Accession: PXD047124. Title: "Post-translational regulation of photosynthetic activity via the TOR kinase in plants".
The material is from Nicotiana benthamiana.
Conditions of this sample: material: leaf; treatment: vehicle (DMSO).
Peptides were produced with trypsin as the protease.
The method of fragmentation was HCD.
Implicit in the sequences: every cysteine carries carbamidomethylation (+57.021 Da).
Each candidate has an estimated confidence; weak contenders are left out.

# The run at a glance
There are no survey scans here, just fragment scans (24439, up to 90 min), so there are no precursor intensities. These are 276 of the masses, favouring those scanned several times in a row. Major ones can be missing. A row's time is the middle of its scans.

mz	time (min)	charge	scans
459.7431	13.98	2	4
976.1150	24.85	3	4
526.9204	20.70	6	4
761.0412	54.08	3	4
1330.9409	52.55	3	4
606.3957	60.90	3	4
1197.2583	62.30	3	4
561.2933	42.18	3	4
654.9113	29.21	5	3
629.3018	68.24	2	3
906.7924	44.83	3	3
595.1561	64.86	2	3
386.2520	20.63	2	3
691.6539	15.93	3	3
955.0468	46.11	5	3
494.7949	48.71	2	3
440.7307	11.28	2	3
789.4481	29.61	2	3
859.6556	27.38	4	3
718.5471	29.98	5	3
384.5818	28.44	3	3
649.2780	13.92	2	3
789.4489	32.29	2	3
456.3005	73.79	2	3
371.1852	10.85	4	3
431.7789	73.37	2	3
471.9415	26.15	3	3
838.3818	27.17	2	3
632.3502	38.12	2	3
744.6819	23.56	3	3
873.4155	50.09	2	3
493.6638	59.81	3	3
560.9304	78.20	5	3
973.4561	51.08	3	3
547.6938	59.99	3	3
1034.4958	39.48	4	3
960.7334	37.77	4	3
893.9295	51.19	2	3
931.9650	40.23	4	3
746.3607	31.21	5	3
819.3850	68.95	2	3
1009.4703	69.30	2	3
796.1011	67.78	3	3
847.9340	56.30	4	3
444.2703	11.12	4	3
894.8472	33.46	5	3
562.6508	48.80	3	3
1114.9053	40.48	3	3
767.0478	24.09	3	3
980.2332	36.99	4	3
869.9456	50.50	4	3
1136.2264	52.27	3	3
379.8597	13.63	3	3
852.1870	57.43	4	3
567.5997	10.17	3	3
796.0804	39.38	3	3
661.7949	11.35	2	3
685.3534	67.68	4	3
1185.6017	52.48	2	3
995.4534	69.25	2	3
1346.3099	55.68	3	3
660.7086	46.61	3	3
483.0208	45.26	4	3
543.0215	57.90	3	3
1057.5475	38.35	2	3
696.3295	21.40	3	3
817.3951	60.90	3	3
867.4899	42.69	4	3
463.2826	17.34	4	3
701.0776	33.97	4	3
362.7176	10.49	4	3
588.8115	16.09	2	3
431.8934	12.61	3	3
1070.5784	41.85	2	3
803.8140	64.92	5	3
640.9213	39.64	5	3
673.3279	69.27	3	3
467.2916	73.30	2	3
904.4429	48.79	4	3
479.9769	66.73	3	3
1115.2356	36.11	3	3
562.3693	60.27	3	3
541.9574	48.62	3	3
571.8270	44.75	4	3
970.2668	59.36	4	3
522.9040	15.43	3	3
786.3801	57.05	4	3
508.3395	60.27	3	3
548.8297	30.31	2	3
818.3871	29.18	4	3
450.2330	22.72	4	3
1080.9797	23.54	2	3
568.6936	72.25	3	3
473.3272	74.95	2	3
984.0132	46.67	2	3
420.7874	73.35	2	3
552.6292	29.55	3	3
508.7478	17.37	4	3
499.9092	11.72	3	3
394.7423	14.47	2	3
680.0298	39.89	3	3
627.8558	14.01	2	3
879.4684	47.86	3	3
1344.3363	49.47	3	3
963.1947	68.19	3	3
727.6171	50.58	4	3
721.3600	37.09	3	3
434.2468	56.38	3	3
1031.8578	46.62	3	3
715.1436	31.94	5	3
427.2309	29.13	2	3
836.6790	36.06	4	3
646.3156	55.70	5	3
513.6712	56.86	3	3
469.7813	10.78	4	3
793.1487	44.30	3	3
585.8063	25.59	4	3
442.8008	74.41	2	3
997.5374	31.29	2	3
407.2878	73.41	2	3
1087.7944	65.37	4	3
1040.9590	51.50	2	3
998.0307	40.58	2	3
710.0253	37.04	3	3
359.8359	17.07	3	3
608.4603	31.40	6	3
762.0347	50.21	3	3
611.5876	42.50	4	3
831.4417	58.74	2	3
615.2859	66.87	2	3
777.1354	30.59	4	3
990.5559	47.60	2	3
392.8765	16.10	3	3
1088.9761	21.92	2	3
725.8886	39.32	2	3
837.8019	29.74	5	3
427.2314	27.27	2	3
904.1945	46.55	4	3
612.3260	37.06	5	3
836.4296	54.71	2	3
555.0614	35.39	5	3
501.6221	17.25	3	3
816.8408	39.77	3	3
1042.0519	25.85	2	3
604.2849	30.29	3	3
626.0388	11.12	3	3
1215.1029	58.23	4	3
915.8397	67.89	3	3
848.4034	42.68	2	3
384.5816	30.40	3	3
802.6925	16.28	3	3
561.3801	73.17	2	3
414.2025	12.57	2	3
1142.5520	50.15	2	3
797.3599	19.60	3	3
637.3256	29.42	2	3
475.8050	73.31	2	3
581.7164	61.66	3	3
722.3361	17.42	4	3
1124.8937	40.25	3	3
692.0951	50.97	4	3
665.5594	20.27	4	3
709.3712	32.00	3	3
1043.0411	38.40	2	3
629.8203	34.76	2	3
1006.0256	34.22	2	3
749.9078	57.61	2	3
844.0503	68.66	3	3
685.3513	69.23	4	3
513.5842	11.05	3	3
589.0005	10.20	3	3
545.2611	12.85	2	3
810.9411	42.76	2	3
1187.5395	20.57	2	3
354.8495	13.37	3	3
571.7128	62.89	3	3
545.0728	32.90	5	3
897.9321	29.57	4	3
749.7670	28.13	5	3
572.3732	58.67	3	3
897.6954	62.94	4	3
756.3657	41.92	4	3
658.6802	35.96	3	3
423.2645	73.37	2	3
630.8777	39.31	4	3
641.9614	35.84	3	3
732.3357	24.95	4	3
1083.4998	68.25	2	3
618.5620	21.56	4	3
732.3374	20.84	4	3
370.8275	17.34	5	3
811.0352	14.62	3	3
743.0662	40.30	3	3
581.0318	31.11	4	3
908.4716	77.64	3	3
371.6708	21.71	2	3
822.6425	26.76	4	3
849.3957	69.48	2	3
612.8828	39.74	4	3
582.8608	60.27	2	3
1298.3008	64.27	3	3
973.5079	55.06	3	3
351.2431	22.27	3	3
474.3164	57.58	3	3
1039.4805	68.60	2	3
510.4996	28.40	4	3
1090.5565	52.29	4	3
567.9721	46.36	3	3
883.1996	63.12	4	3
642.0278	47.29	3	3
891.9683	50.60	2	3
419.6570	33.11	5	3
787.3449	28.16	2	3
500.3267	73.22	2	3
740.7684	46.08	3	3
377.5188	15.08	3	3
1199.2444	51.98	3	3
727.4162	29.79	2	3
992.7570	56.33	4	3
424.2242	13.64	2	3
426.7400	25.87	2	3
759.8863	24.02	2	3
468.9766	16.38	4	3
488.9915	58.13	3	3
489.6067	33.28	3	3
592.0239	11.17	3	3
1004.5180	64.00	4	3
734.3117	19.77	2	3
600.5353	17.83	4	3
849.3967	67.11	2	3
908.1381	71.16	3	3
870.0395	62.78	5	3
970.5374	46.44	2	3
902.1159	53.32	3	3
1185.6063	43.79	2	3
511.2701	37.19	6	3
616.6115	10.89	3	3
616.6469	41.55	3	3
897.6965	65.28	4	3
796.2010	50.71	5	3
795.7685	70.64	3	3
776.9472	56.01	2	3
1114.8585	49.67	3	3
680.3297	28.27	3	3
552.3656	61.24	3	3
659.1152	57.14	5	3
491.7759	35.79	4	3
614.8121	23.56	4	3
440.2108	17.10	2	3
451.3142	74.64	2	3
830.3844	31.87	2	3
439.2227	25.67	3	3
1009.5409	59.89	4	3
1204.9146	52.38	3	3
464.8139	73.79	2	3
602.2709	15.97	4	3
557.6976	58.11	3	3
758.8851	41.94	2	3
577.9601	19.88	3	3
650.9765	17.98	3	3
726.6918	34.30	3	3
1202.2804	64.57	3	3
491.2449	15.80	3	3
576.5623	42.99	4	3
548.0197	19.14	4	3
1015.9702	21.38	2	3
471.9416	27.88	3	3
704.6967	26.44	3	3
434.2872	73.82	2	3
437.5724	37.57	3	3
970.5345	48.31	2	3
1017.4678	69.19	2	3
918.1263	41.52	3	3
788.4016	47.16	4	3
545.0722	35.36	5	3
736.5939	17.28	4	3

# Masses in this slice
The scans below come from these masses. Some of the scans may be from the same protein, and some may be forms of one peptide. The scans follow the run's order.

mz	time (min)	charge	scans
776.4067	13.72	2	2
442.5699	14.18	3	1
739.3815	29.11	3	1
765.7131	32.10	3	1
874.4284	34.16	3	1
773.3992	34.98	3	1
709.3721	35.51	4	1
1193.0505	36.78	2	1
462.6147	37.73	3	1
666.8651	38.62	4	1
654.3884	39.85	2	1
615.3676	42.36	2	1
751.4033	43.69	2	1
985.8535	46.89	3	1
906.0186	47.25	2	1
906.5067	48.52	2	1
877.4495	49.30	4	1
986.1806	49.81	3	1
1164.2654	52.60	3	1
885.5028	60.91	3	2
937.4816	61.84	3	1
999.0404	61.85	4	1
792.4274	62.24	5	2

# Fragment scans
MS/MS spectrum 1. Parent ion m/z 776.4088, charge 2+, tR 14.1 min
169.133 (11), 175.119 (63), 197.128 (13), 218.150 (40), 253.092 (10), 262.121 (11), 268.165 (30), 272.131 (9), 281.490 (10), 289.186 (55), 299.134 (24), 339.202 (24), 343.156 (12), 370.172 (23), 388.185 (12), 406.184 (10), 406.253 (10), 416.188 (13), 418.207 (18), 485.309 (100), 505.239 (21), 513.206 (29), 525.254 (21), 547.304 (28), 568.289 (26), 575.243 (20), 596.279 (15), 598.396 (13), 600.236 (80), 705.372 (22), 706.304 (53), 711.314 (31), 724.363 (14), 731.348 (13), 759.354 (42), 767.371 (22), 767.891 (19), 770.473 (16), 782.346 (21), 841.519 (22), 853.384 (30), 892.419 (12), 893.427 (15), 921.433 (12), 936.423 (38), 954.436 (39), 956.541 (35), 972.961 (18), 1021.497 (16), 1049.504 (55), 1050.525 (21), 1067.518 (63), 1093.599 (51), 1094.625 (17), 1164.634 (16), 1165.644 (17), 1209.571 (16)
Annotated peaks: 169.133 = internal PV-CO, 197.128 = internal PV, 218.150 = y2, 253.092 = internal HD, 268.165 = internal PVA, 289.186 = y3, 299.134 = b4-H2O, 339.202 = internal PVAA, 370.172 = b5-H2O, 388.185 = b5, 485.309 = y5, 525.254 = b12-H2O²⁺, 547.304 = y11²⁺, 568.289 = a7, 596.279 = b7, 598.396 = y6, 705.372 = y15²⁺, 711.314 = b8, 767.891 = precursor-NH3²⁺, 770.473 = y8, 782.346 = b9, 841.519 = y9, 853.384 = b10, 936.423 = b11-H2O, 954.436 = b11, 956.541 = y10, 1049.504 = b12-H2O, 1067.518 = b12, 1093.599 = y11, 1164.634 = y12, 1165.644 = y12+i
Match: AASSAAHDAATLPVAAK
Reliability: 99%

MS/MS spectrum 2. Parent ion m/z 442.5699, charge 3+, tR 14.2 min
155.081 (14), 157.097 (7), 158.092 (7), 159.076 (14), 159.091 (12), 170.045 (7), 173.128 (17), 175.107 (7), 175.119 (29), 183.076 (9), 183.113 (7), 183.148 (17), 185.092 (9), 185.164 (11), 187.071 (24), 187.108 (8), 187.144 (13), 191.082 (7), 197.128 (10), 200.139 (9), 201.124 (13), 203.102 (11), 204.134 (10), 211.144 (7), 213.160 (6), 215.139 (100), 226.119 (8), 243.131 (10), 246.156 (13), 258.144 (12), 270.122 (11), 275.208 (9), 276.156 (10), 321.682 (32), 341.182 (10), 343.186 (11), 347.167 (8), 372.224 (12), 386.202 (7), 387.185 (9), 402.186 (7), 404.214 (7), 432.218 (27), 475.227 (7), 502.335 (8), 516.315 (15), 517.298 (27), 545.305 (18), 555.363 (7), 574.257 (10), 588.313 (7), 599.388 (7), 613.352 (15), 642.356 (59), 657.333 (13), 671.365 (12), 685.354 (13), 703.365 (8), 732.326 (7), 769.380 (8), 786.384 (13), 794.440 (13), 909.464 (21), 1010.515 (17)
Annotated peaks: 187.144 = a2, 197.128 = b2-H2O, 215.139 = b2, 275.208 = y2, 502.335 = y4, 794.440 = y6, 909.464 = y7, 1010.515 = y8
Match: ITTTDYENLKK
Reliability: 99%

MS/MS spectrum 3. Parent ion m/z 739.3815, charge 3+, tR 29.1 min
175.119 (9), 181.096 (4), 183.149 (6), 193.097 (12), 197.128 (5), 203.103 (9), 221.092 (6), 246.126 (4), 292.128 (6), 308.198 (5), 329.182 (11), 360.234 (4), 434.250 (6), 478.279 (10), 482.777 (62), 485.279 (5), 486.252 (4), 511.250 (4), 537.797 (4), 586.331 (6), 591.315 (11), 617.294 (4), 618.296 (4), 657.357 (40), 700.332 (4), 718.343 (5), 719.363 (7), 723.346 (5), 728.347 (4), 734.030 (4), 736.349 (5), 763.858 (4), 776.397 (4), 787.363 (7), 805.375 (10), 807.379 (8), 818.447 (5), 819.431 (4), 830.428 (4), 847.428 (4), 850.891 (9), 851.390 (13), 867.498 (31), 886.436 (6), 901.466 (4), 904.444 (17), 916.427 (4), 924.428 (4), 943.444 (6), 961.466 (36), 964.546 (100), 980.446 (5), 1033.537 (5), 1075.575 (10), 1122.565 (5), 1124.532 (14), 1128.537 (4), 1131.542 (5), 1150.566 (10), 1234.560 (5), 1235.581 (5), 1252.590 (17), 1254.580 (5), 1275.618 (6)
Annotated peaks: 193.097 = internal GY-CO, 221.092 = internal GY, 292.128 = internal YQ, 308.198 = internal PPL, 329.182 = y6²⁺, 434.250 = y8²⁺, 482.777 = y9²⁺, 486.252 = b4, 511.250 = internal PADQV, 537.797 = y10-H2O²⁺, 591.315 = internal PPLPAD, 617.294 = b5, 657.357 = y6, 700.332 = b6-H2O, 718.343 = b6, 787.363 = b7-H2O, 805.375 = b7, 867.498 = y8, 886.436 = b8-H2O, 904.444 = b8, 961.466 = b9, 964.546 = y9, 1075.575 = y10-NH3, 1124.532 = b10, 1252.590 = b11
Match: KELDMTSVGYQPPLPADQVK
Reliability: 99%

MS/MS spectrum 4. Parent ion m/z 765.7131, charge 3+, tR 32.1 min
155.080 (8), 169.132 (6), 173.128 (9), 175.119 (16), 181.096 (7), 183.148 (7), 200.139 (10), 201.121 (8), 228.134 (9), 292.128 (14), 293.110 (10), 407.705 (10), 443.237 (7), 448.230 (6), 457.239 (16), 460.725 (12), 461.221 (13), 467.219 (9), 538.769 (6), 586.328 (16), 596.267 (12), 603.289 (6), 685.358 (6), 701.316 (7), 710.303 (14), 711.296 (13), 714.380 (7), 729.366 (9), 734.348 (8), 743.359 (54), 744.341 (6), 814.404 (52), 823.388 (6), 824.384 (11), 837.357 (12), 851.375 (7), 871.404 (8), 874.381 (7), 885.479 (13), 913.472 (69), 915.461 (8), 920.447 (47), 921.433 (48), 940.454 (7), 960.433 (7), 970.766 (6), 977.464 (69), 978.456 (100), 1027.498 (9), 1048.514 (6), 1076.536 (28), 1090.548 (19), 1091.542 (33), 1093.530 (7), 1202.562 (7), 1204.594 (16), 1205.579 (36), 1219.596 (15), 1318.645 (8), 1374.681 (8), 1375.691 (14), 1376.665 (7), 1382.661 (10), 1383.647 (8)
Annotated peaks: 155.080 = internal GP, 175.119 = y1, 200.139 = internal LN-CO, 228.134 = internal LN, 293.110 = internal YQ[Deamidated], 407.705 = b8²⁺, 448.230 = b9-H2O²⁺, 457.239 = b9²⁺, 460.725 = y7²⁺, 467.219 = y3, 538.769 = b10²⁺, 596.267 = y4, 603.289 = b11²⁺, 685.358 = b7, 710.303 = y5, 814.404 = b8, 823.388 = y6, 885.479 = a9, 913.472 = b9, 920.447 = y7, 960.433 = y8-NH3, 977.464 = y8, 1076.536 = b10, 1090.548 = y9, 1202.562 = y10-NH3, 1205.579 = b11, 1219.596 = y10, 1318.645 = b12, 1375.691 = b13, 1382.661 = y11
Match: LGRTGAEEVYQ[Deamidated]LGPLNEYER
Reliability: 98%

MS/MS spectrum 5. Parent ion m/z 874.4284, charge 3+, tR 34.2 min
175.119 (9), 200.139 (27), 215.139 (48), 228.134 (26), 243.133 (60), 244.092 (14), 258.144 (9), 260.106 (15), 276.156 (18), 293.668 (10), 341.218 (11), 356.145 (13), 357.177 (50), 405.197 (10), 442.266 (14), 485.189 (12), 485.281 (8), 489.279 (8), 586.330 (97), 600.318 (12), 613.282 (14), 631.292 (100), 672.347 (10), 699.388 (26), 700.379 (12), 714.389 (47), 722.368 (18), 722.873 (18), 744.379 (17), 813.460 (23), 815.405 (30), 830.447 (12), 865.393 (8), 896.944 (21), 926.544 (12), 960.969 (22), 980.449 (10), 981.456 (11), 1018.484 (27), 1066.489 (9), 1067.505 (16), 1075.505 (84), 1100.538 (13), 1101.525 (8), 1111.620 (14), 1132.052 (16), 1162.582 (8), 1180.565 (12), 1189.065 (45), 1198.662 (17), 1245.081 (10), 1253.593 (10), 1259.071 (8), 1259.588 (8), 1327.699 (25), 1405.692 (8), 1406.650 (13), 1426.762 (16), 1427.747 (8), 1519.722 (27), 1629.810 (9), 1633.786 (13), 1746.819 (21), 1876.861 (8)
Annotated peaks: 200.139 = internal NI-CO, 215.139 = a2, 228.134 = internal NI, 243.133 = b2, 244.092 = internal EN, 258.144 = y2-H2O, 276.156 = y2, 356.145 = internal PEE, 357.177 = b3, 405.197 = y3, 485.189 = internal PEEE, 613.282 = y5-H2O, 631.292 = y5, 722.368 = y12²⁺, 722.873 = y12²⁺+i, 744.379 = y6, 815.405 = y13²⁺, 896.944 = y14²⁺, 960.969 = y15²⁺, 1018.484 = y16²⁺, 1066.489 = y17-H2O²⁺, 1075.505 = y17²⁺, 1132.052 = y18²⁺, 1180.565 = y19-NH3²⁺, 1189.065 = y19²⁺, 1245.081 = y20-NH3²⁺, 1253.593 = y20²⁺, 1629.810 = y13
Match: IENINDQYWTLRAEEIPEEEK at M+2
Reliability: 99%

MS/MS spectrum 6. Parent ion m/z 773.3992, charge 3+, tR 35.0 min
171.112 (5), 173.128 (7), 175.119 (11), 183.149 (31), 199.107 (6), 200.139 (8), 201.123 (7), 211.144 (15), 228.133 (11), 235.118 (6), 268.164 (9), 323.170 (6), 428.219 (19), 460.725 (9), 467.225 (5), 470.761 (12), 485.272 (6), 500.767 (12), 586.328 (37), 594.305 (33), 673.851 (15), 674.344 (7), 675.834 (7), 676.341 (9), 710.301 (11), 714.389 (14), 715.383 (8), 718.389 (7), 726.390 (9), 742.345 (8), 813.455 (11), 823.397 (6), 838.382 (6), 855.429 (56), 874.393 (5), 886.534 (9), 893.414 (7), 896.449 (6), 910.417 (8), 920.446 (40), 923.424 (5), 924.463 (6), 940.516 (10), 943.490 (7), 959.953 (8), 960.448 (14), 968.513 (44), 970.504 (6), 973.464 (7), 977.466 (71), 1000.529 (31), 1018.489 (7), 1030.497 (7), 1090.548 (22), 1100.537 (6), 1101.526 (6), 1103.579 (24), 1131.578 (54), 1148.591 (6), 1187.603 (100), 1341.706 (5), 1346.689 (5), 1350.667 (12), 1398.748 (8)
Annotated peaks: 171.112 = b2, 175.119 = y1, 183.149 = internal PL-CO, 200.139 = internal LN-CO, 211.144 = internal PL, 228.133 = internal LN, 268.164 = internal PLG, 428.219 = b8²⁺, 460.725 = y7²⁺, 467.225 = y3, 594.305 = y10²⁺, 675.834 = y11²⁺, 676.341 = y11²⁺+i, 710.301 = y5, 726.390 = b7, 823.397 = y6, 855.429 = b8, 920.446 = y7, 940.516 = a9, 960.448 = y8-NH3, 968.513 = b9, 977.466 = y8, 1090.548 = y9, 1103.579 = a10, 1131.578 = b10, 1187.603 = y10, 1341.706 = b12, 1350.667 = y11, 1398.748 = b13
Match: LGRNGVEEIYPLGPLNEYER
Reliability: 99%

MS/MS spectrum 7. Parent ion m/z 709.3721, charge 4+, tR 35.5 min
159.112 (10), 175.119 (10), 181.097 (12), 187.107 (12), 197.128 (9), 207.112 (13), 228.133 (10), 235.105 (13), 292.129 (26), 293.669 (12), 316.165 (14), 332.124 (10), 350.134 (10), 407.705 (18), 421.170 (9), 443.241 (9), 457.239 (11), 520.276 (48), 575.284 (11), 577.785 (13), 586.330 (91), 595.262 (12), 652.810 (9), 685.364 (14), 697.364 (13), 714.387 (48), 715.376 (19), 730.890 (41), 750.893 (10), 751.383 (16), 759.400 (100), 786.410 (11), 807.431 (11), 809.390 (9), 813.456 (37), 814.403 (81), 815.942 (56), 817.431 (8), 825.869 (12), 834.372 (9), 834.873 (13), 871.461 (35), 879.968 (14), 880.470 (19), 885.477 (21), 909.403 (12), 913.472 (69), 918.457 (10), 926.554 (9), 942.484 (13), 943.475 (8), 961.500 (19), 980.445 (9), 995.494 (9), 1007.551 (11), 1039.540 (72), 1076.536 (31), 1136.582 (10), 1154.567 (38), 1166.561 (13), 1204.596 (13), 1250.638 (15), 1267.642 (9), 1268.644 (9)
Compared with scan 4, this peptide measures about 539.34 Da heavier. Recurring here: that scan's b7, b8, b8²⁺, b9, b9²⁺ and b10.
Annotated peaks: 228.133 = internal LN, 292.129 = internal YQ, 407.705 = b8²⁺, 457.239 = b9²⁺, 685.364 = b7, 730.890 = y12²⁺, 750.893 = y13-NH3²⁺, 759.400 = y13²⁺, 786.410 = a8, 807.431 = y14-NH3²⁺, 814.403 = b8, 815.942 = y14²⁺, 871.461 = y15-NH3²⁺, 879.968 = y15²⁺, 880.470 = y15²⁺+i, 885.477 = a9, 913.472 = b9, 961.500 = y16²⁺, 1007.551 = y8, 1076.536 = b10, 1136.582 = y9, 1204.596 = b11, 1250.638 = y10
Match: LGRTGAEEVYQLGPLNEYERIGLEK
Reliability: 90%

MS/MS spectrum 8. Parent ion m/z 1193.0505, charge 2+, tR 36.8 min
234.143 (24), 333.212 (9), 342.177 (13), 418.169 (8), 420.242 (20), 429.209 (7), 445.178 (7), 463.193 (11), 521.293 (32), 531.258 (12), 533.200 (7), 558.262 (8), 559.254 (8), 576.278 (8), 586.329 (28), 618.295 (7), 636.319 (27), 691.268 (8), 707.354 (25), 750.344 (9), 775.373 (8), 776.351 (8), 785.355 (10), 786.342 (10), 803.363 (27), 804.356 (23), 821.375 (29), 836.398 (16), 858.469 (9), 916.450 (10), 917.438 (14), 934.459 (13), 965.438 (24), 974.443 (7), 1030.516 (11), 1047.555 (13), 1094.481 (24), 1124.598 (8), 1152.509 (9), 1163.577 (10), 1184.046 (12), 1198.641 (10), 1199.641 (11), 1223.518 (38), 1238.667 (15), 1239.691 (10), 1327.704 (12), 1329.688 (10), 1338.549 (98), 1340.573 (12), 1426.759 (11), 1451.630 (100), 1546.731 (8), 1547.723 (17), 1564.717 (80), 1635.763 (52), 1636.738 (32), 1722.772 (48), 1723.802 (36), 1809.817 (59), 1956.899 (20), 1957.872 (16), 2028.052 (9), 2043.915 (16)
Annotated peaks: 234.143 = y2, 333.212 = y3, 342.177 = b4, 420.242 = y4, 429.209 = b5, 521.293 = y5, 558.262 = b6-H2O, 559.254 = b6-NH3, 576.278 = b6, 636.319 = y6, 707.354 = y7, 750.344 = b8, 803.363 = b9-H2O, 804.356 = b9-NH3, 821.375 = b9, 836.398 = y8, 916.450 = b10-H2O, 917.438 = b10-NH3, 934.459 = b10, 965.438 = y9, 1030.516 = b11-NH3, 1047.555 = b11, 1094.481 = y10, 1184.046 = precursor-H2O²⁺, 1223.518 = y11, 1338.549 = y12, 1451.630 = y13, 1564.717 = y14, 1635.763 = y15, 1722.772 = y16, 1809.817 = y17, 1956.899 = y18, 2043.915 = y19
Match: IGGNSFSSALLDEEEEADTSVSK
Reliability: 99%

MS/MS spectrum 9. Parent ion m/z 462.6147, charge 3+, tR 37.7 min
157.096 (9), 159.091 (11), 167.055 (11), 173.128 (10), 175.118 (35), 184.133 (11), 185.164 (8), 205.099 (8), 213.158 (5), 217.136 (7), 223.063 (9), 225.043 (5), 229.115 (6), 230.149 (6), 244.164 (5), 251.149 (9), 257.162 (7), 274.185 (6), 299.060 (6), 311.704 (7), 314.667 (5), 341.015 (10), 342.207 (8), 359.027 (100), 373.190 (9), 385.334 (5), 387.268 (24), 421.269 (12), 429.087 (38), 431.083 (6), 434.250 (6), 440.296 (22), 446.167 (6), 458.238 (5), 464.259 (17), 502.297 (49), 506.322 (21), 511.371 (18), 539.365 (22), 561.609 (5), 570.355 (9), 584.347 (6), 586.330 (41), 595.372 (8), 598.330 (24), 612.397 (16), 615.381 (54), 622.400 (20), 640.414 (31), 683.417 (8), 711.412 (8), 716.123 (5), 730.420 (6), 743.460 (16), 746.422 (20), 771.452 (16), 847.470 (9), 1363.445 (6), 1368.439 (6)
Annotated peaks: 175.118 = y1, 257.162 = y2-NH3, 274.185 = y2, 311.704 = b6-H2O²⁺, 387.268 = y3, 440.296 = b4, 502.297 = y4, 511.371 = a5, 539.365 = b5, 615.381 = y5, 622.400 = b6-H2O, 640.414 = b6, 743.460 = a7, 746.422 = y6, 771.452 = b7, 847.470 = y7
Match: RLLGVTMLDIVR
Reliability: 99%

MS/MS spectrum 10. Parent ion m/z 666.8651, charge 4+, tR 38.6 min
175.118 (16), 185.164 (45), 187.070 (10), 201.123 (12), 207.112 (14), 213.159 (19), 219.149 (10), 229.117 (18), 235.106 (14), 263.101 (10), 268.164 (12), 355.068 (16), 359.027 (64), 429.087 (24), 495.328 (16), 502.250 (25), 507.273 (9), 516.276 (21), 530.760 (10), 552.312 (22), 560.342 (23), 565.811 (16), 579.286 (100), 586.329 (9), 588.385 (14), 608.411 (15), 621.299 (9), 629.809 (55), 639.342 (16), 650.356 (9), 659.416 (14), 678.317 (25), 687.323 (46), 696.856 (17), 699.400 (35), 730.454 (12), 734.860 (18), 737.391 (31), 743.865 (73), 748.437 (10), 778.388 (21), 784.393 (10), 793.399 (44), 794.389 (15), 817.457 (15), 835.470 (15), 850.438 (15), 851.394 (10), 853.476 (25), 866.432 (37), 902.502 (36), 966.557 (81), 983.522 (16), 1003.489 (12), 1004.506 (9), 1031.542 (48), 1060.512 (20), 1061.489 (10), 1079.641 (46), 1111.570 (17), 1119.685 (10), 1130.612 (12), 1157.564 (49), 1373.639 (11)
Annotated peaks: 175.118 = y1, 185.164 = internal LV-CO, 187.070 = b2, 201.123 = internal ID-CO, 207.112 = internal SF-CO, 213.159 = internal LV, 229.117 = internal ID, 235.106 = internal SF, 268.164 = internal PGL, 502.250 = y8²⁺, 530.760 = y9²⁺, 579.286 = y10²⁺, 621.299 = y11-NH3²⁺, 629.809 = y11²⁺, 650.356 = y5, 678.317 = y12-H2O²⁺, 687.323 = y12²⁺, 699.400 = b7, 734.860 = y13-H2O²⁺, 737.391 = y6, 743.865 = y13²⁺, 784.393 = y14-H2O²⁺, 793.399 = y14²⁺, 835.470 = b9-H2O, 853.476 = b9, 866.432 = y7, 966.557 = b10, 983.522 = y18²⁺, 1003.489 = y8, 1060.512 = y9, 1079.641 = b11, 1157.564 = y10, 1373.639 = y12
Match: ADATLKVPGLLVIDTPGHESFTNLR
Reliability: 99%

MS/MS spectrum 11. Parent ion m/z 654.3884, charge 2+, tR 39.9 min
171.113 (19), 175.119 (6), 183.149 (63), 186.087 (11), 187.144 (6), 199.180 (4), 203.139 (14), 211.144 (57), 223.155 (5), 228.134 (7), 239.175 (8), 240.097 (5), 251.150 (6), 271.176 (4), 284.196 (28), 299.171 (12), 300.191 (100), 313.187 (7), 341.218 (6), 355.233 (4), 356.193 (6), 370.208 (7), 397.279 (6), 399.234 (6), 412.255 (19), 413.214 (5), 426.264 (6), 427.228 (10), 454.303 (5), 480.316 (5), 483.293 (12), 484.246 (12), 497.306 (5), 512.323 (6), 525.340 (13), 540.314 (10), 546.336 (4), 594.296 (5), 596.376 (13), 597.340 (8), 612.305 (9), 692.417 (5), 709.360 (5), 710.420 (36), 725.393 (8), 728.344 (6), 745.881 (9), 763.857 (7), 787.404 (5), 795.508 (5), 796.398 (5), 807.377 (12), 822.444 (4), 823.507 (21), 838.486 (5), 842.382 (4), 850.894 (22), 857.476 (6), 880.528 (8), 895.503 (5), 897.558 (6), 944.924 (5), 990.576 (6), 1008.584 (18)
Annotated peaks: 171.113 = b2, 186.087 = internal AGG, 203.139 = y2, 228.134 = internal GGI, 284.196 = b3, 299.171 = internal IGQ, 300.191 = y3, 313.187 = internal LGAA, 355.233 = internal AILG, 356.193 = internal GIGQ, 397.279 = b4, 454.303 = b5, 525.340 = b6, 596.376 = b7, 710.420 = b9, 795.508 = a10, 823.507 = b10, 880.528 = b11, 990.576 = b12-H2O, 1008.584 = b12
Match: VAILGAAGGIGQPLA
Reliability: 99%

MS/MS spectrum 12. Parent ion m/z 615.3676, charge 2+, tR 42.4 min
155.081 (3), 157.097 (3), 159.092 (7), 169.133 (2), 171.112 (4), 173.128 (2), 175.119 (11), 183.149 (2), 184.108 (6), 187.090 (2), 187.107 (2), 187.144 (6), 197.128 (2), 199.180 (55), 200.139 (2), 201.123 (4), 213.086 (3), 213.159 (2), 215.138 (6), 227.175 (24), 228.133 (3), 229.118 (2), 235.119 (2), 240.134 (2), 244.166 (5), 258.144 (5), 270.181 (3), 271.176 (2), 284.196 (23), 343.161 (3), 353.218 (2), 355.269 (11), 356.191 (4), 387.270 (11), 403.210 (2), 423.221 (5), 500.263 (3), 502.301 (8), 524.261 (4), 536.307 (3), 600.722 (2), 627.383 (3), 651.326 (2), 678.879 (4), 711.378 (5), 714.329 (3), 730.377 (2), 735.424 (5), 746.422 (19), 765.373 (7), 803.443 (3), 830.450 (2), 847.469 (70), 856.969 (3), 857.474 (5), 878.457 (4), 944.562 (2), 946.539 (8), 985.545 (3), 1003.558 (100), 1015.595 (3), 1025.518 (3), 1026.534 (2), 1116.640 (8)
Against scan 9, this peptide measures about 156.10 Da lighter. The peaks in common include scan 9's y1, y3, y4, y6 and y7. Shifted by that mass: scan 9's b4 to 284.196 (b3 here).
Annotated peaks: 157.097 = internal GV, 171.112 = internal LG, 173.128 = internal VT-CO, 175.119 = y1, 199.180 = a2, 201.123 = internal VT, 213.159 = internal IV, 227.175 = b2, 229.118 = internal LD, 240.134 = internal GVT-H2O, 258.144 = internal GVT, 270.181 = internal LGV, 284.196 = b3, 387.270 = y3, 502.301 = y4, 746.422 = y6, 830.450 = y7-NH3, 847.469 = y7, 946.539 = y8, 985.545 = y9-H2O, 1003.558 = y9, 1116.640 = y10
Match: LLGVTMLDIVR
Reliability: 99%

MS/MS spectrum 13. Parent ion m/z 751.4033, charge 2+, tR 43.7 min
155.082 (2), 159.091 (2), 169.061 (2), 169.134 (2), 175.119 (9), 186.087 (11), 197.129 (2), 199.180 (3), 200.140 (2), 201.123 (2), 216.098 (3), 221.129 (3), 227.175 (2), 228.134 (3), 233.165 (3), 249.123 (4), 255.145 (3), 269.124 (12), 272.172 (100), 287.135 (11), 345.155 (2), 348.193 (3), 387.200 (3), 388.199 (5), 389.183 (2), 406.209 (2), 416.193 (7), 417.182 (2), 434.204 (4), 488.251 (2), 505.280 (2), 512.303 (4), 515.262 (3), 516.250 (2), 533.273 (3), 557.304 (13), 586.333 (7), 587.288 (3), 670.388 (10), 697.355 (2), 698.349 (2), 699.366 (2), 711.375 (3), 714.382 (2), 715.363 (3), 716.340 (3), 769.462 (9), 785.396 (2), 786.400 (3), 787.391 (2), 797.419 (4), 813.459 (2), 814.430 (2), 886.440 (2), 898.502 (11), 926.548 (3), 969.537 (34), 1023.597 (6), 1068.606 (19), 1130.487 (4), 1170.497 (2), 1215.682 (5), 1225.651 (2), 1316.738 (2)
Annotated peaks: 169.061 = b2-NH3, 175.119 = y1, 186.087 = b2, 216.098 = internal NT, 221.129 = internal TF-CO, 249.123 = internal TF, 255.145 = y2-NH3, 269.124 = b3-H2O, 272.172 = y2, 287.135 = b3, 348.193 = internal TFV, 387.200 = y3, 406.209 = a4, 416.193 = b4-H2O, 417.182 = b4-NH3, 434.204 = b4, 505.280 = a5, 515.262 = b5-H2O, 516.250 = b5-NH3, 533.273 = b5, 557.304 = y5, 587.288 = b6-NH3, 670.388 = y6, 769.462 = y7, 898.502 = y8, 969.537 = y9, 1068.606 = y10, 1215.682 = y11
Match: ANTFVAEVLGLDPR
Reliability: 99%

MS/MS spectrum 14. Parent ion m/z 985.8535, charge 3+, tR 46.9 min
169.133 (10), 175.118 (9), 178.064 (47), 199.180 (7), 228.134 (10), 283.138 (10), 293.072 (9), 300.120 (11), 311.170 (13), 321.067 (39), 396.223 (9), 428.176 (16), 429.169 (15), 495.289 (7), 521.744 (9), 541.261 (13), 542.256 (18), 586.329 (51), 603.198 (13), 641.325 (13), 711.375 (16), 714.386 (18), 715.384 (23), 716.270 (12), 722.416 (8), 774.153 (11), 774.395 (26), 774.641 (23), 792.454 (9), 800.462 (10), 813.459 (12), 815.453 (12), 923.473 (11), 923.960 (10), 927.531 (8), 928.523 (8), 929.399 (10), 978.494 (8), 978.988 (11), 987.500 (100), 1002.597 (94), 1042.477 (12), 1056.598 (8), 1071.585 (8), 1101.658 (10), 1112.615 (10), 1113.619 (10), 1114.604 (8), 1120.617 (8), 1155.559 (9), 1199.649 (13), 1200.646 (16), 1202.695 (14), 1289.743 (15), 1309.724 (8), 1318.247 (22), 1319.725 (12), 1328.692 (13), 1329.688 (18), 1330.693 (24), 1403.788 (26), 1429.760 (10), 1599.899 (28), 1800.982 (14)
Annotated peaks: 283.138 = internal PNA, 293.072 = a2, 311.170 = internal NPV, 321.067 = b2, 396.223 = internal PNAI, 495.289 = internal PNAIV, 603.198 = b5, 792.454 = y7, 800.462 = y15²⁺, 929.399 = b8, 1002.597 = y9, 1042.477 = b9, 1101.658 = y10, 1120.617 = y21²⁺, 1155.559 = b10, 1202.695 = y11, 1289.743 = y12, 1309.724 = y25-NH3²⁺, 1318.247 = y25²⁺, 1403.788 = y13, 1599.899 = y15, 1800.982 = y17
Match: CCPNAIVNLISNPVNSTVPIAAEVFKK
Reliability: 99%

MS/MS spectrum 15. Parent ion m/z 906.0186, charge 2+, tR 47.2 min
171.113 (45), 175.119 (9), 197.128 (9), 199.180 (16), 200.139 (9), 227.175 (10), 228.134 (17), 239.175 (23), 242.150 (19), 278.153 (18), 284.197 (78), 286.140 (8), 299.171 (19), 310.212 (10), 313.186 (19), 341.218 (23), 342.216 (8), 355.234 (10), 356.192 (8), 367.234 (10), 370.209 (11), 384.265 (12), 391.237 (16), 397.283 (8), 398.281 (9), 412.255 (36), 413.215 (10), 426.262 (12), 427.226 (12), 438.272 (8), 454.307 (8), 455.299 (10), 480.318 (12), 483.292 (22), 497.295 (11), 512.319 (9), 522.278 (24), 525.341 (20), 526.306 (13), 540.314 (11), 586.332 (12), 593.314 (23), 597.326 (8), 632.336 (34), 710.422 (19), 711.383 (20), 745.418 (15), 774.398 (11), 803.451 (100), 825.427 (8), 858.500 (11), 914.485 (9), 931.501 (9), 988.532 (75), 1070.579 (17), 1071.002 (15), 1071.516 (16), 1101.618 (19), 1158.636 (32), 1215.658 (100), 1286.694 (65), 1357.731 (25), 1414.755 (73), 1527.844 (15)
Compared with scan 11, the neutral mass is about 503.26 Da heavier. Recurring here: scan 11's b2, b3, b4, b6 and b9. Shifted by that mass: that scan's y3 to 803.451 (y7 here).
Annotated peaks: 171.113 = b2, 199.180 = internal IL-CO, 227.175 = internal IL, 228.134 = internal GGI, 242.150 = internal LGA, 278.153 = y2, 284.197 = b3, 299.171 = internal IGQ, 313.186 = internal LGAA, 355.234 = internal AILG, 356.192 = internal GIGQ, 391.237 = y3, 397.283 = b4, 522.278 = y4, 525.341 = b6, 526.306 = internal PLAML, 593.314 = y5, 710.422 = b9, 803.451 = y7, 914.485 = y8-NH3, 988.532 = y9, 1101.618 = y10, 1158.636 = y11, 1215.658 = y12, 1286.694 = y13, 1357.731 = y14, 1414.755 = y15, 1527.844 = y16
Match: VAILGAAGGIGQPLAMLMK
Reliability: 99%

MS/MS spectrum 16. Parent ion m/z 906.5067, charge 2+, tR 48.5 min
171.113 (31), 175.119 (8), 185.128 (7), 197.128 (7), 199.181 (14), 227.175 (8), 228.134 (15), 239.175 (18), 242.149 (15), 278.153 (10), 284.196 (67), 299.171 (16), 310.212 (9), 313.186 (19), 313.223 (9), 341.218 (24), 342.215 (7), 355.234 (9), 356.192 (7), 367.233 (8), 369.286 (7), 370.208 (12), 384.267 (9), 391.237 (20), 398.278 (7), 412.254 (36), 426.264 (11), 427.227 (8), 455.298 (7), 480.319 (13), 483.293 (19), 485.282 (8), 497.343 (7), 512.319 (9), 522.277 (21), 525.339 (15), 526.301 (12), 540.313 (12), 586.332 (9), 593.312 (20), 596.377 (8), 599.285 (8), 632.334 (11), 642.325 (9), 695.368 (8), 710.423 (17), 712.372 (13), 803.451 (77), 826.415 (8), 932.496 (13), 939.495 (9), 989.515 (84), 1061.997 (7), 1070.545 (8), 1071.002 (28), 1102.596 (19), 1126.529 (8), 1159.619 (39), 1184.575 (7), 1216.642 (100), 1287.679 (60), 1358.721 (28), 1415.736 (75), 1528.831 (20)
Compared with scan 15, this peptide measures about 0.98 Da heavier. Shared peaks include scan 15's b3, b6, b9, y2, y3, y4, y5 and y7. Moved by the same mass: that scan's y9 to 989.515, y10 to 1102.596, y11 to 1159.619, y12 to 1216.642, y13 to 1287.679.
Annotated peaks: 171.113 = b2, 185.128 = internal AI, 199.181 = internal IL-CO, 227.175 = internal IL, 228.134 = internal GGI, 242.149 = internal LGA, 278.153 = y2, 284.196 = b3, 299.171 = internal AGGI, 313.186 = internal LGAA, 355.234 = internal AILG, 391.237 = y3, 497.343 = a6, 522.277 = y4, 525.339 = b6, 593.312 = y5, 596.377 = b7, 710.423 = b9, 803.451 = y7, 932.496 = y8, 989.515 = y9, 1102.596 = y10, 1159.619 = y11, 1216.642 = y12, 1287.679 = y13, 1358.721 = y14, 1415.736 = y15, 1528.831 = y16
Match: VAILGAAGGIGQ[Deamidated]PLAMLMK
Reliability: 99%

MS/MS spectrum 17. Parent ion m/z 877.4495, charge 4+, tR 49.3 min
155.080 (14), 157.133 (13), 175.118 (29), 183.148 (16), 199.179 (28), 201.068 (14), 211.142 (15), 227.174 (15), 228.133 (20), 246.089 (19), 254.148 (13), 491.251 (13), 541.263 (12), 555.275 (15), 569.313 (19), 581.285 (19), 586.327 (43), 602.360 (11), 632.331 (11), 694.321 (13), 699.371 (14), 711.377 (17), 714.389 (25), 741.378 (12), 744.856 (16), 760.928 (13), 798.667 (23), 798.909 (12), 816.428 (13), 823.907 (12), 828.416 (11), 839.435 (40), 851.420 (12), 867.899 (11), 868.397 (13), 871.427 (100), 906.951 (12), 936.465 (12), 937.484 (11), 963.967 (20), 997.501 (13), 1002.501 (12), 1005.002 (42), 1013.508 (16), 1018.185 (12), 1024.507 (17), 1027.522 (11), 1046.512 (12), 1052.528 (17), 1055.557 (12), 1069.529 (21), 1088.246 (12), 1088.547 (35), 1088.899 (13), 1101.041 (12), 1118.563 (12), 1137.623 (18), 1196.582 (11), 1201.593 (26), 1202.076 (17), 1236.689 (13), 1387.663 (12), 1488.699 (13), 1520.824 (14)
Annotated peaks: 175.118 = y1, 228.133 = internal GAV, 246.089 = b2, 254.148 = internal PGV, 491.251 = internal LYDV, 541.263 = internal PGVTAD, 581.285 = y17³⁺, 602.360 = y6, 699.371 = y7-H2O, 744.856 = y14²⁺, 871.427 = y17²⁺, 906.951 = y18²⁺, 937.484 = y9-CH4SO, 963.967 = y19²⁺, 1005.002 = y20-NH3²⁺, 1013.508 = y20²⁺, 1024.507 = y10-CH4SO, 1055.557 = y30³⁺, 1201.593 = y11, 1202.076 = y23²⁺, 1387.663 = y13, 1488.699 = y14
Match: MNPLVSVLHLYDVVNAPGVTADISHM[Oxidation]DTGAVVR
Reliability: 90%

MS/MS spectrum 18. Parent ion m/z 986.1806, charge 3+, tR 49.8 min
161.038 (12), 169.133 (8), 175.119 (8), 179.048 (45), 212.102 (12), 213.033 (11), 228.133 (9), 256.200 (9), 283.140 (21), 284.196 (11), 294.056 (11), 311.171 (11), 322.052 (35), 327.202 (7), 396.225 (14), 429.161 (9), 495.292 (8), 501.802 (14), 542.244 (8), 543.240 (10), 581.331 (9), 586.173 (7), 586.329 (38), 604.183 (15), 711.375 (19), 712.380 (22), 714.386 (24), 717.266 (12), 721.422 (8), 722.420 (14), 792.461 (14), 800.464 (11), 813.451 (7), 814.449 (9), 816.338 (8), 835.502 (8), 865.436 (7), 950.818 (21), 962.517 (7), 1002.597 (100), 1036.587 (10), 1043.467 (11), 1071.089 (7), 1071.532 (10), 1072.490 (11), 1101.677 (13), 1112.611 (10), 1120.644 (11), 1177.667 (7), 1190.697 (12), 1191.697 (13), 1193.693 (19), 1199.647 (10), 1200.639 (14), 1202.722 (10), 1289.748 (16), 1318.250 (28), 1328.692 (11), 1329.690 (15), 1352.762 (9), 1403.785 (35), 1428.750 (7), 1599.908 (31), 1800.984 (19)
Relative to scan 14, this peptide measures about 0.98 Da heavier. Recurring here: scan 14's y9, y10, y11, y12, y13, y15, y15²⁺ and y17. Shifted by that mass: that scan's b5 to 604.183, b9 to 1043.467.
Annotated peaks: 284.196 = internal AIV, 311.171 = internal NPV, 327.202 = internal IVN, 501.802 = y9²⁺, 581.331 = internal PIAAEV, 586.173 = b5-H2O, 604.183 = b5, 717.266 = b6, 721.422 = y6, 792.461 = y7, 800.464 = y15²⁺, 816.338 = b7, 1002.597 = y9, 1043.467 = b9, 1071.089 = y20²⁺, 1101.677 = y10, 1120.644 = y21²⁺, 1202.722 = y11, 1289.748 = y12, 1403.785 = y13, 1599.908 = y15, 1800.984 = y17
Match: CCPN[Deamidated]AIVNLISNPVNSTVPIAAEVFKK
Reliability: 95%

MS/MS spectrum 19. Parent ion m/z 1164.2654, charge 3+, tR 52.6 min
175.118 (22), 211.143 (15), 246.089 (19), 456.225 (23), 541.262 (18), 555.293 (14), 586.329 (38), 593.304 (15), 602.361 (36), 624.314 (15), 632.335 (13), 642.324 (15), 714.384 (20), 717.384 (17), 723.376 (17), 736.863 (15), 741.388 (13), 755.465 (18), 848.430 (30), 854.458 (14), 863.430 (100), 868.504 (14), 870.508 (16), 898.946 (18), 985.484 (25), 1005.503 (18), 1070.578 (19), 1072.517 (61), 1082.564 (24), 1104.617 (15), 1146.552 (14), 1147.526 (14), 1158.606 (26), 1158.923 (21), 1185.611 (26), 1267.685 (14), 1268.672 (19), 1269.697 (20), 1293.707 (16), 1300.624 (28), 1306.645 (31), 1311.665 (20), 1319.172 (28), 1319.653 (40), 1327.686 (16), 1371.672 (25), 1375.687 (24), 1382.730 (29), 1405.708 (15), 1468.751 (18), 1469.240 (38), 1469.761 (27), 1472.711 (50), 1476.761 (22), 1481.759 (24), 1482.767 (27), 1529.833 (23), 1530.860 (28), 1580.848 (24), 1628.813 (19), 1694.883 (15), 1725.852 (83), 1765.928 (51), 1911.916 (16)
Against scan 17, this peptide measures about 15.99 Da lighter. The peaks in common include scan 17's b2, y1 and y6. Moved by the same mass, divided by the ion's charge: that scan's y11 to 1185.611, y13 to 1371.672, y14 to 1472.711, y14²⁺ to 736.863, y17²⁺ to 863.430.
Annotated peaks: 175.118 = y1, 211.143 = internal PL, 246.089 = b2, 456.225 = b4, 541.262 = internal PGVTAD, 555.293 = b5, 593.304 = y11²⁺, 602.361 = y6, 624.314 = b6-H2O, 642.324 = b6, 717.384 = y7, 723.376 = b7-H2O, 736.863 = y14²⁺, 741.388 = b7, 848.430 = y8, 863.430 = y17²⁺, 898.946 = y18²⁺, 985.484 = y9, 1005.503 = y20²⁺, 1072.517 = y10, 1082.564 = y31³⁺, 1104.617 = b10, 1185.611 = y11, 1267.685 = b11, 1300.624 = y12, 1371.672 = y13, 1375.687 = y26²⁺, 1468.751 = y28²⁺, 1472.711 = y14, 1481.759 = b13, 1482.767 = b13+i, 1580.848 = b14, 1628.813 = y16, 1694.883 = b15, 1725.852 = y17, 1765.928 = b16
Match: MNPLVSVLHLYDVVNAPGVTADISHMDTGAVVR
Reliability: 99%

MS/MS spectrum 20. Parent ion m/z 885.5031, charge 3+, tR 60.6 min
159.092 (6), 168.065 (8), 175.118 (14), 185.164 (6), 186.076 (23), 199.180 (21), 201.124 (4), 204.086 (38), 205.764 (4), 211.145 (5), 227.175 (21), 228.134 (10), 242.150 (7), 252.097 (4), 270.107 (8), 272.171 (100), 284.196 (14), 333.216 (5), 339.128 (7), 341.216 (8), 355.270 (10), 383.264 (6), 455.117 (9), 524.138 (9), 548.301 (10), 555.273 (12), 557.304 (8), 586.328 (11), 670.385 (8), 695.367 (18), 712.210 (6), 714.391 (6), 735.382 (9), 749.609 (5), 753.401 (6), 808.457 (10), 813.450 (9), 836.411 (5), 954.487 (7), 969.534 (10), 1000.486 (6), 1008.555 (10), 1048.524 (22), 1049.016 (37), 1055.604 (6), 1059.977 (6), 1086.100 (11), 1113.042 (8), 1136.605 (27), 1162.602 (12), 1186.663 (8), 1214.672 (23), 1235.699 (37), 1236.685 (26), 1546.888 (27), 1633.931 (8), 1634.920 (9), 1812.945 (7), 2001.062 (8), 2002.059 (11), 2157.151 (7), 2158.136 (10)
Compared with scan 13, the neutral mass is about 1152.70 Da heavier. Shared peaks include scan 13's y1, y2, y5, y6 and y9.
Annotated peaks: 175.118 = y1, 199.180 = a2, 227.175 = b2, 272.171 = y2, 284.196 = b3, 355.270 = a4, 383.264 = b4, 557.304 = y5, 670.385 = y6, 969.534 = y9, 1086.100 = y20²⁺, 1136.605 = y21²⁺
Match: LLGVTSLDVVRANTFVAEVLGLDPR
Reliability: 90%

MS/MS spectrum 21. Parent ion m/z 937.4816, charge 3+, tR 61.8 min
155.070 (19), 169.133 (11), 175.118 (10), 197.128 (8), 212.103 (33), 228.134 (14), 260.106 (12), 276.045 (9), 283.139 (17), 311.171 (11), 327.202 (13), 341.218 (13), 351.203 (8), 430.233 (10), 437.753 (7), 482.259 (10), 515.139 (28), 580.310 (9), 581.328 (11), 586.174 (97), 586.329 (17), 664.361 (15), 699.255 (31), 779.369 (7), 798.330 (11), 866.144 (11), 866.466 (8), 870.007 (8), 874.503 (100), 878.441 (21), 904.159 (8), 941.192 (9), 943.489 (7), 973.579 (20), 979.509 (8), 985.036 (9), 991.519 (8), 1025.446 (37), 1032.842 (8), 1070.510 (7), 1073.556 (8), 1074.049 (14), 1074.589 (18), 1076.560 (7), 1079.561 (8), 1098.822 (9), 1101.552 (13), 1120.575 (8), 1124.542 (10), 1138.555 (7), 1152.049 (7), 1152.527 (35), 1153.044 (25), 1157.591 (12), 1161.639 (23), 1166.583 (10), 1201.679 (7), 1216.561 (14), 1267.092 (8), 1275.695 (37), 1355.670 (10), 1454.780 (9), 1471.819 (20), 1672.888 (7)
Annotated peaks: 197.128 = y3²⁺, 212.103 = internal NP, 228.134 = internal NL, 311.171 = internal NPV, 327.202 = internal IVN, 341.218 = internal NLI, 437.753 = y8²⁺, 482.259 = internal PIAAE, 515.139 = b4, 581.328 = y11²⁺, 586.174 = b5, 664.361 = y6, 699.255 = b6, 798.330 = b7, 874.503 = y8, 973.579 = y9, 1025.446 = b9, 1138.555 = b10, 1161.639 = y11, 1275.695 = y12, 1454.780 = y14-NH3, 1471.819 = y14, 1672.888 = y16
Match: CCPN[Ammonia-loss]AIVNLISNPVNSTVPIAAEVFK
Reliability: 70%

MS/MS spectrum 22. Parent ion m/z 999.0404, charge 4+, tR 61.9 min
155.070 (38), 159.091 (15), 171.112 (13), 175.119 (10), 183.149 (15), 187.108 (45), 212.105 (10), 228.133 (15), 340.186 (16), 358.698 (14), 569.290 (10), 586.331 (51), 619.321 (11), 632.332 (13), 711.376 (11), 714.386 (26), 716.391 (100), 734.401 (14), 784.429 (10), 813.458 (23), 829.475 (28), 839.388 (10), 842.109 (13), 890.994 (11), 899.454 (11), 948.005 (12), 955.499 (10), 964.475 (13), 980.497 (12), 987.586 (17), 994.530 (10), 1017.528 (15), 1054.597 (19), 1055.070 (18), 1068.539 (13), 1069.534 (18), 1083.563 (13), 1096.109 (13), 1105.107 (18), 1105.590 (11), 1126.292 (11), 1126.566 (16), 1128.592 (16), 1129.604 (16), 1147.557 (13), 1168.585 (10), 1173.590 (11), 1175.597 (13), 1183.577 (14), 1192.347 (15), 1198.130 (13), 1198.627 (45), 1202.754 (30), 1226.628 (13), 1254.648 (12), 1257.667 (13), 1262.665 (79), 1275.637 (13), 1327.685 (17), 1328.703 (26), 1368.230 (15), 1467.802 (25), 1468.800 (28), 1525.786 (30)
Annotated peaks: 159.091 = W immonium, 175.119 = y1, 340.186 = internal EPL, 358.698 = y6²⁺, 716.391 = y6, 734.401 = y13²⁺, 829.475 = y7, 842.109 = b22³⁺, 1054.597 = b19²⁺, 1096.109 = b20-H2O²⁺, 1105.107 = b20²⁺, 1198.130 = b21²⁺, 1198.627 = b21²⁺+i, 1257.667 = y11, 1262.665 = b22²⁺, 1467.802 = y13, 1468.800 = y13+i
Match: RRIVGLHQITSITSTDITDTWEPLEEGLLPLETTR at M+2
Reliability: 55%
Next best: RRIVGLHQ[Deamidated]ITSITSTDITDTWEPLEEGLLPLETTR at M+1, probability 5%
The extra dalton could be deamidation or an isotope peak.

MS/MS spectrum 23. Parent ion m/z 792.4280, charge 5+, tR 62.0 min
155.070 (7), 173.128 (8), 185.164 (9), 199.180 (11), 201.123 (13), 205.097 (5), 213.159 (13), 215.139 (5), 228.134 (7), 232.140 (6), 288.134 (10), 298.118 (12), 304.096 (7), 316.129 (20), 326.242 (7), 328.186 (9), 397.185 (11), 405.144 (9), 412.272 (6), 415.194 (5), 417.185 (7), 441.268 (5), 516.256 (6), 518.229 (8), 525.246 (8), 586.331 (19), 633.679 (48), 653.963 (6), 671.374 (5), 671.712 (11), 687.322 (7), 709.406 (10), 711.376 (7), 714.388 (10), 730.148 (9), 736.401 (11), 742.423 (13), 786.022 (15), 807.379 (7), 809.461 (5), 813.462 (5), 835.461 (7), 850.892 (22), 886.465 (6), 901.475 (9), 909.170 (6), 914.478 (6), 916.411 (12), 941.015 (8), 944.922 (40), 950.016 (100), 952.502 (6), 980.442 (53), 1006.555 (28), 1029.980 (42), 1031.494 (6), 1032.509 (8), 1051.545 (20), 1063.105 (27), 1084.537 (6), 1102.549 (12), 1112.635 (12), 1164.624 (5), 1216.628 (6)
Annotated peaks: 205.097 = b2, 304.096 = internal GMD, 326.242 = internal LVI, 328.186 = internal DLV, 405.144 = internal TGMD, 441.268 = internal DLVI, 633.679 = y17³⁺, 671.374 = y18³⁺, 671.712 = y18³⁺+i, 941.015 = y17-H2O²⁺, 950.016 = y17²⁺, 1006.555 = y18²⁺, 1063.105 = y19²⁺, 1084.537 = b11-H2O, 1102.549 = b11, 1112.635 = y20²⁺
Match: GFLGQSQLEAALTGMDLVIIPAGIPRKPGMTRDDLFK at M+2
Reliability: 50%
Next best: GFLGQSELEAALTGMDLVIIPAGIPRKPGMTRDDLFK at M+1, probability 5%
The evidence is split between these peptides.

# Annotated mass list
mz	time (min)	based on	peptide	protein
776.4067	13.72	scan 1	AASSAAHDAATLPVAAK	Eukaryotic translation initiation factor 5B (A0A1U7XD98)
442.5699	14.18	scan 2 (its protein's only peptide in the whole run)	ITTTDYENLKK	Secoisolariciresinol dehydrogenase-like (A0A1U7V5P3) (rests on one peptide)
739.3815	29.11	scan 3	KELDMTSVGYQPPLPADQVK	a variant or close relative of Ribonuclease P protein subunit p25-like protein (A0A1U7VSC2)
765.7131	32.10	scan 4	LGRTGAEEVYQ[Deamidated]LGPLNEYER	malate dehydrogenase (A0A1S4AGW0)
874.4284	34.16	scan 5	IENINDQYWTLRAEEIPEEEK at M+2	a variant or close relative of ubiquitinyl hydrolase 1 (A0A1U7YGD6)
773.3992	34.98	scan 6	LGRNGVEEIYPLGPLNEYER	a variant or close relative of malate dehydrogenase (A0A1S4AGW0)
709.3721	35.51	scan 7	LGRTGAEEVYQLGPLNEYERIGLEK	malate dehydrogenase (A0A1S4AGW0)
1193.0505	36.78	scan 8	IGGNSFSSALLDEEEEADTSVSK	Eukaryotic translation initiation factor 5B (A0A1U7XD98)
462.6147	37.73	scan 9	RLLGVTMLDIVR	a variant or close relative of malate dehydrogenase (A0A1S4AGW0)
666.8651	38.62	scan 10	ADATLKVPGLLVIDTPGHESFTNLR	Eukaryotic translation initiation factor 5B (A0A1U7XD98)
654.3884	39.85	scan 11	VAILGAAGGIGQPLA	malate dehydrogenase (A0A1S4AGW0)
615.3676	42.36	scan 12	LLGVTMLDIVR	a variant or close relative of malate dehydrogenase (A0A1S4AGW0)
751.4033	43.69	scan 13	ANTFVAEVLGLDPR	malate dehydrogenase (A0A1S4AGW0)
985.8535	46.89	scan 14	CCPNAIVNLISNPVNSTVPIAAEVFKK	malate dehydrogenase (A0A1S4AGW0)
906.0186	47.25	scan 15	VAILGAAGGIGQPLAMLMK	malate dehydrogenase (A0A1S4AGW0)
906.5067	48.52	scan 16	VAILGAAGGIGQ[Deamidated]PLAMLMK	malate dehydrogenase (A0A1S4AGW0)
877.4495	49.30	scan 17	MNPLVSVLHLYDVVNAPGVTADISHM[Oxidation]DTGAVVR	malate dehydrogenase (A0A1S4AGW0)
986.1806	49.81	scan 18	CCPN[Deamidated]AIVNLISNPVNSTVPIAAEVFKK	malate dehydrogenase (A0A1S4AGW0)
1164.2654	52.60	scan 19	MNPLVSVLHLYDVVNAPGVTADISHMDTGAVVR	malate dehydrogenase (A0A1S4AGW0)
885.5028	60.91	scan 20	LLGVTSLDVVRANTFVAEVLGLDPR	malate dehydrogenase (A0A1S4AGW0)
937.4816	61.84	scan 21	CCPN[Ammonia-loss]AIVNLISNPVNSTVPIAAEVFK (uncertain)	malate dehydrogenase (A0A1S4AGW0), if the peptide is right
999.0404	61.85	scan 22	RRIVGLHQITSITSTDITDTWEPLEEGLLPLETTR at M+2 (uncertain)	Ribonuclease P protein subunit p25-like protein (A0A1U7VSC2), if the peptide is right
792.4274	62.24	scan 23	GFLGQSQLEAALTGMDLVIIPAGIPRKPGMTRDDLFK at M+2 (uncertain)	malate dehydrogenase (A0A1S4AGW0), if the peptide is right

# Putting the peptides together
- Scans 1, 8 and 10: 3 peptides of Eukaryotic translation initiation factor 5B (LOC104236592, A0A1U7XD98, Nicotiana sylvestris). These scans cover residues 239-261, 721-737 and 854-878 of its 1389 residues.
- Scans 4, 6, 7, 9, 11, 12, 13, 14, 15, 16, 17, 18, 19 and 20: 11 peptides of malate dehydrogenase (LOC107797501, A0A1S4AGW0, Nicotiana tabacum) or of its close relatives. Scans 21 and 23 may belong here too.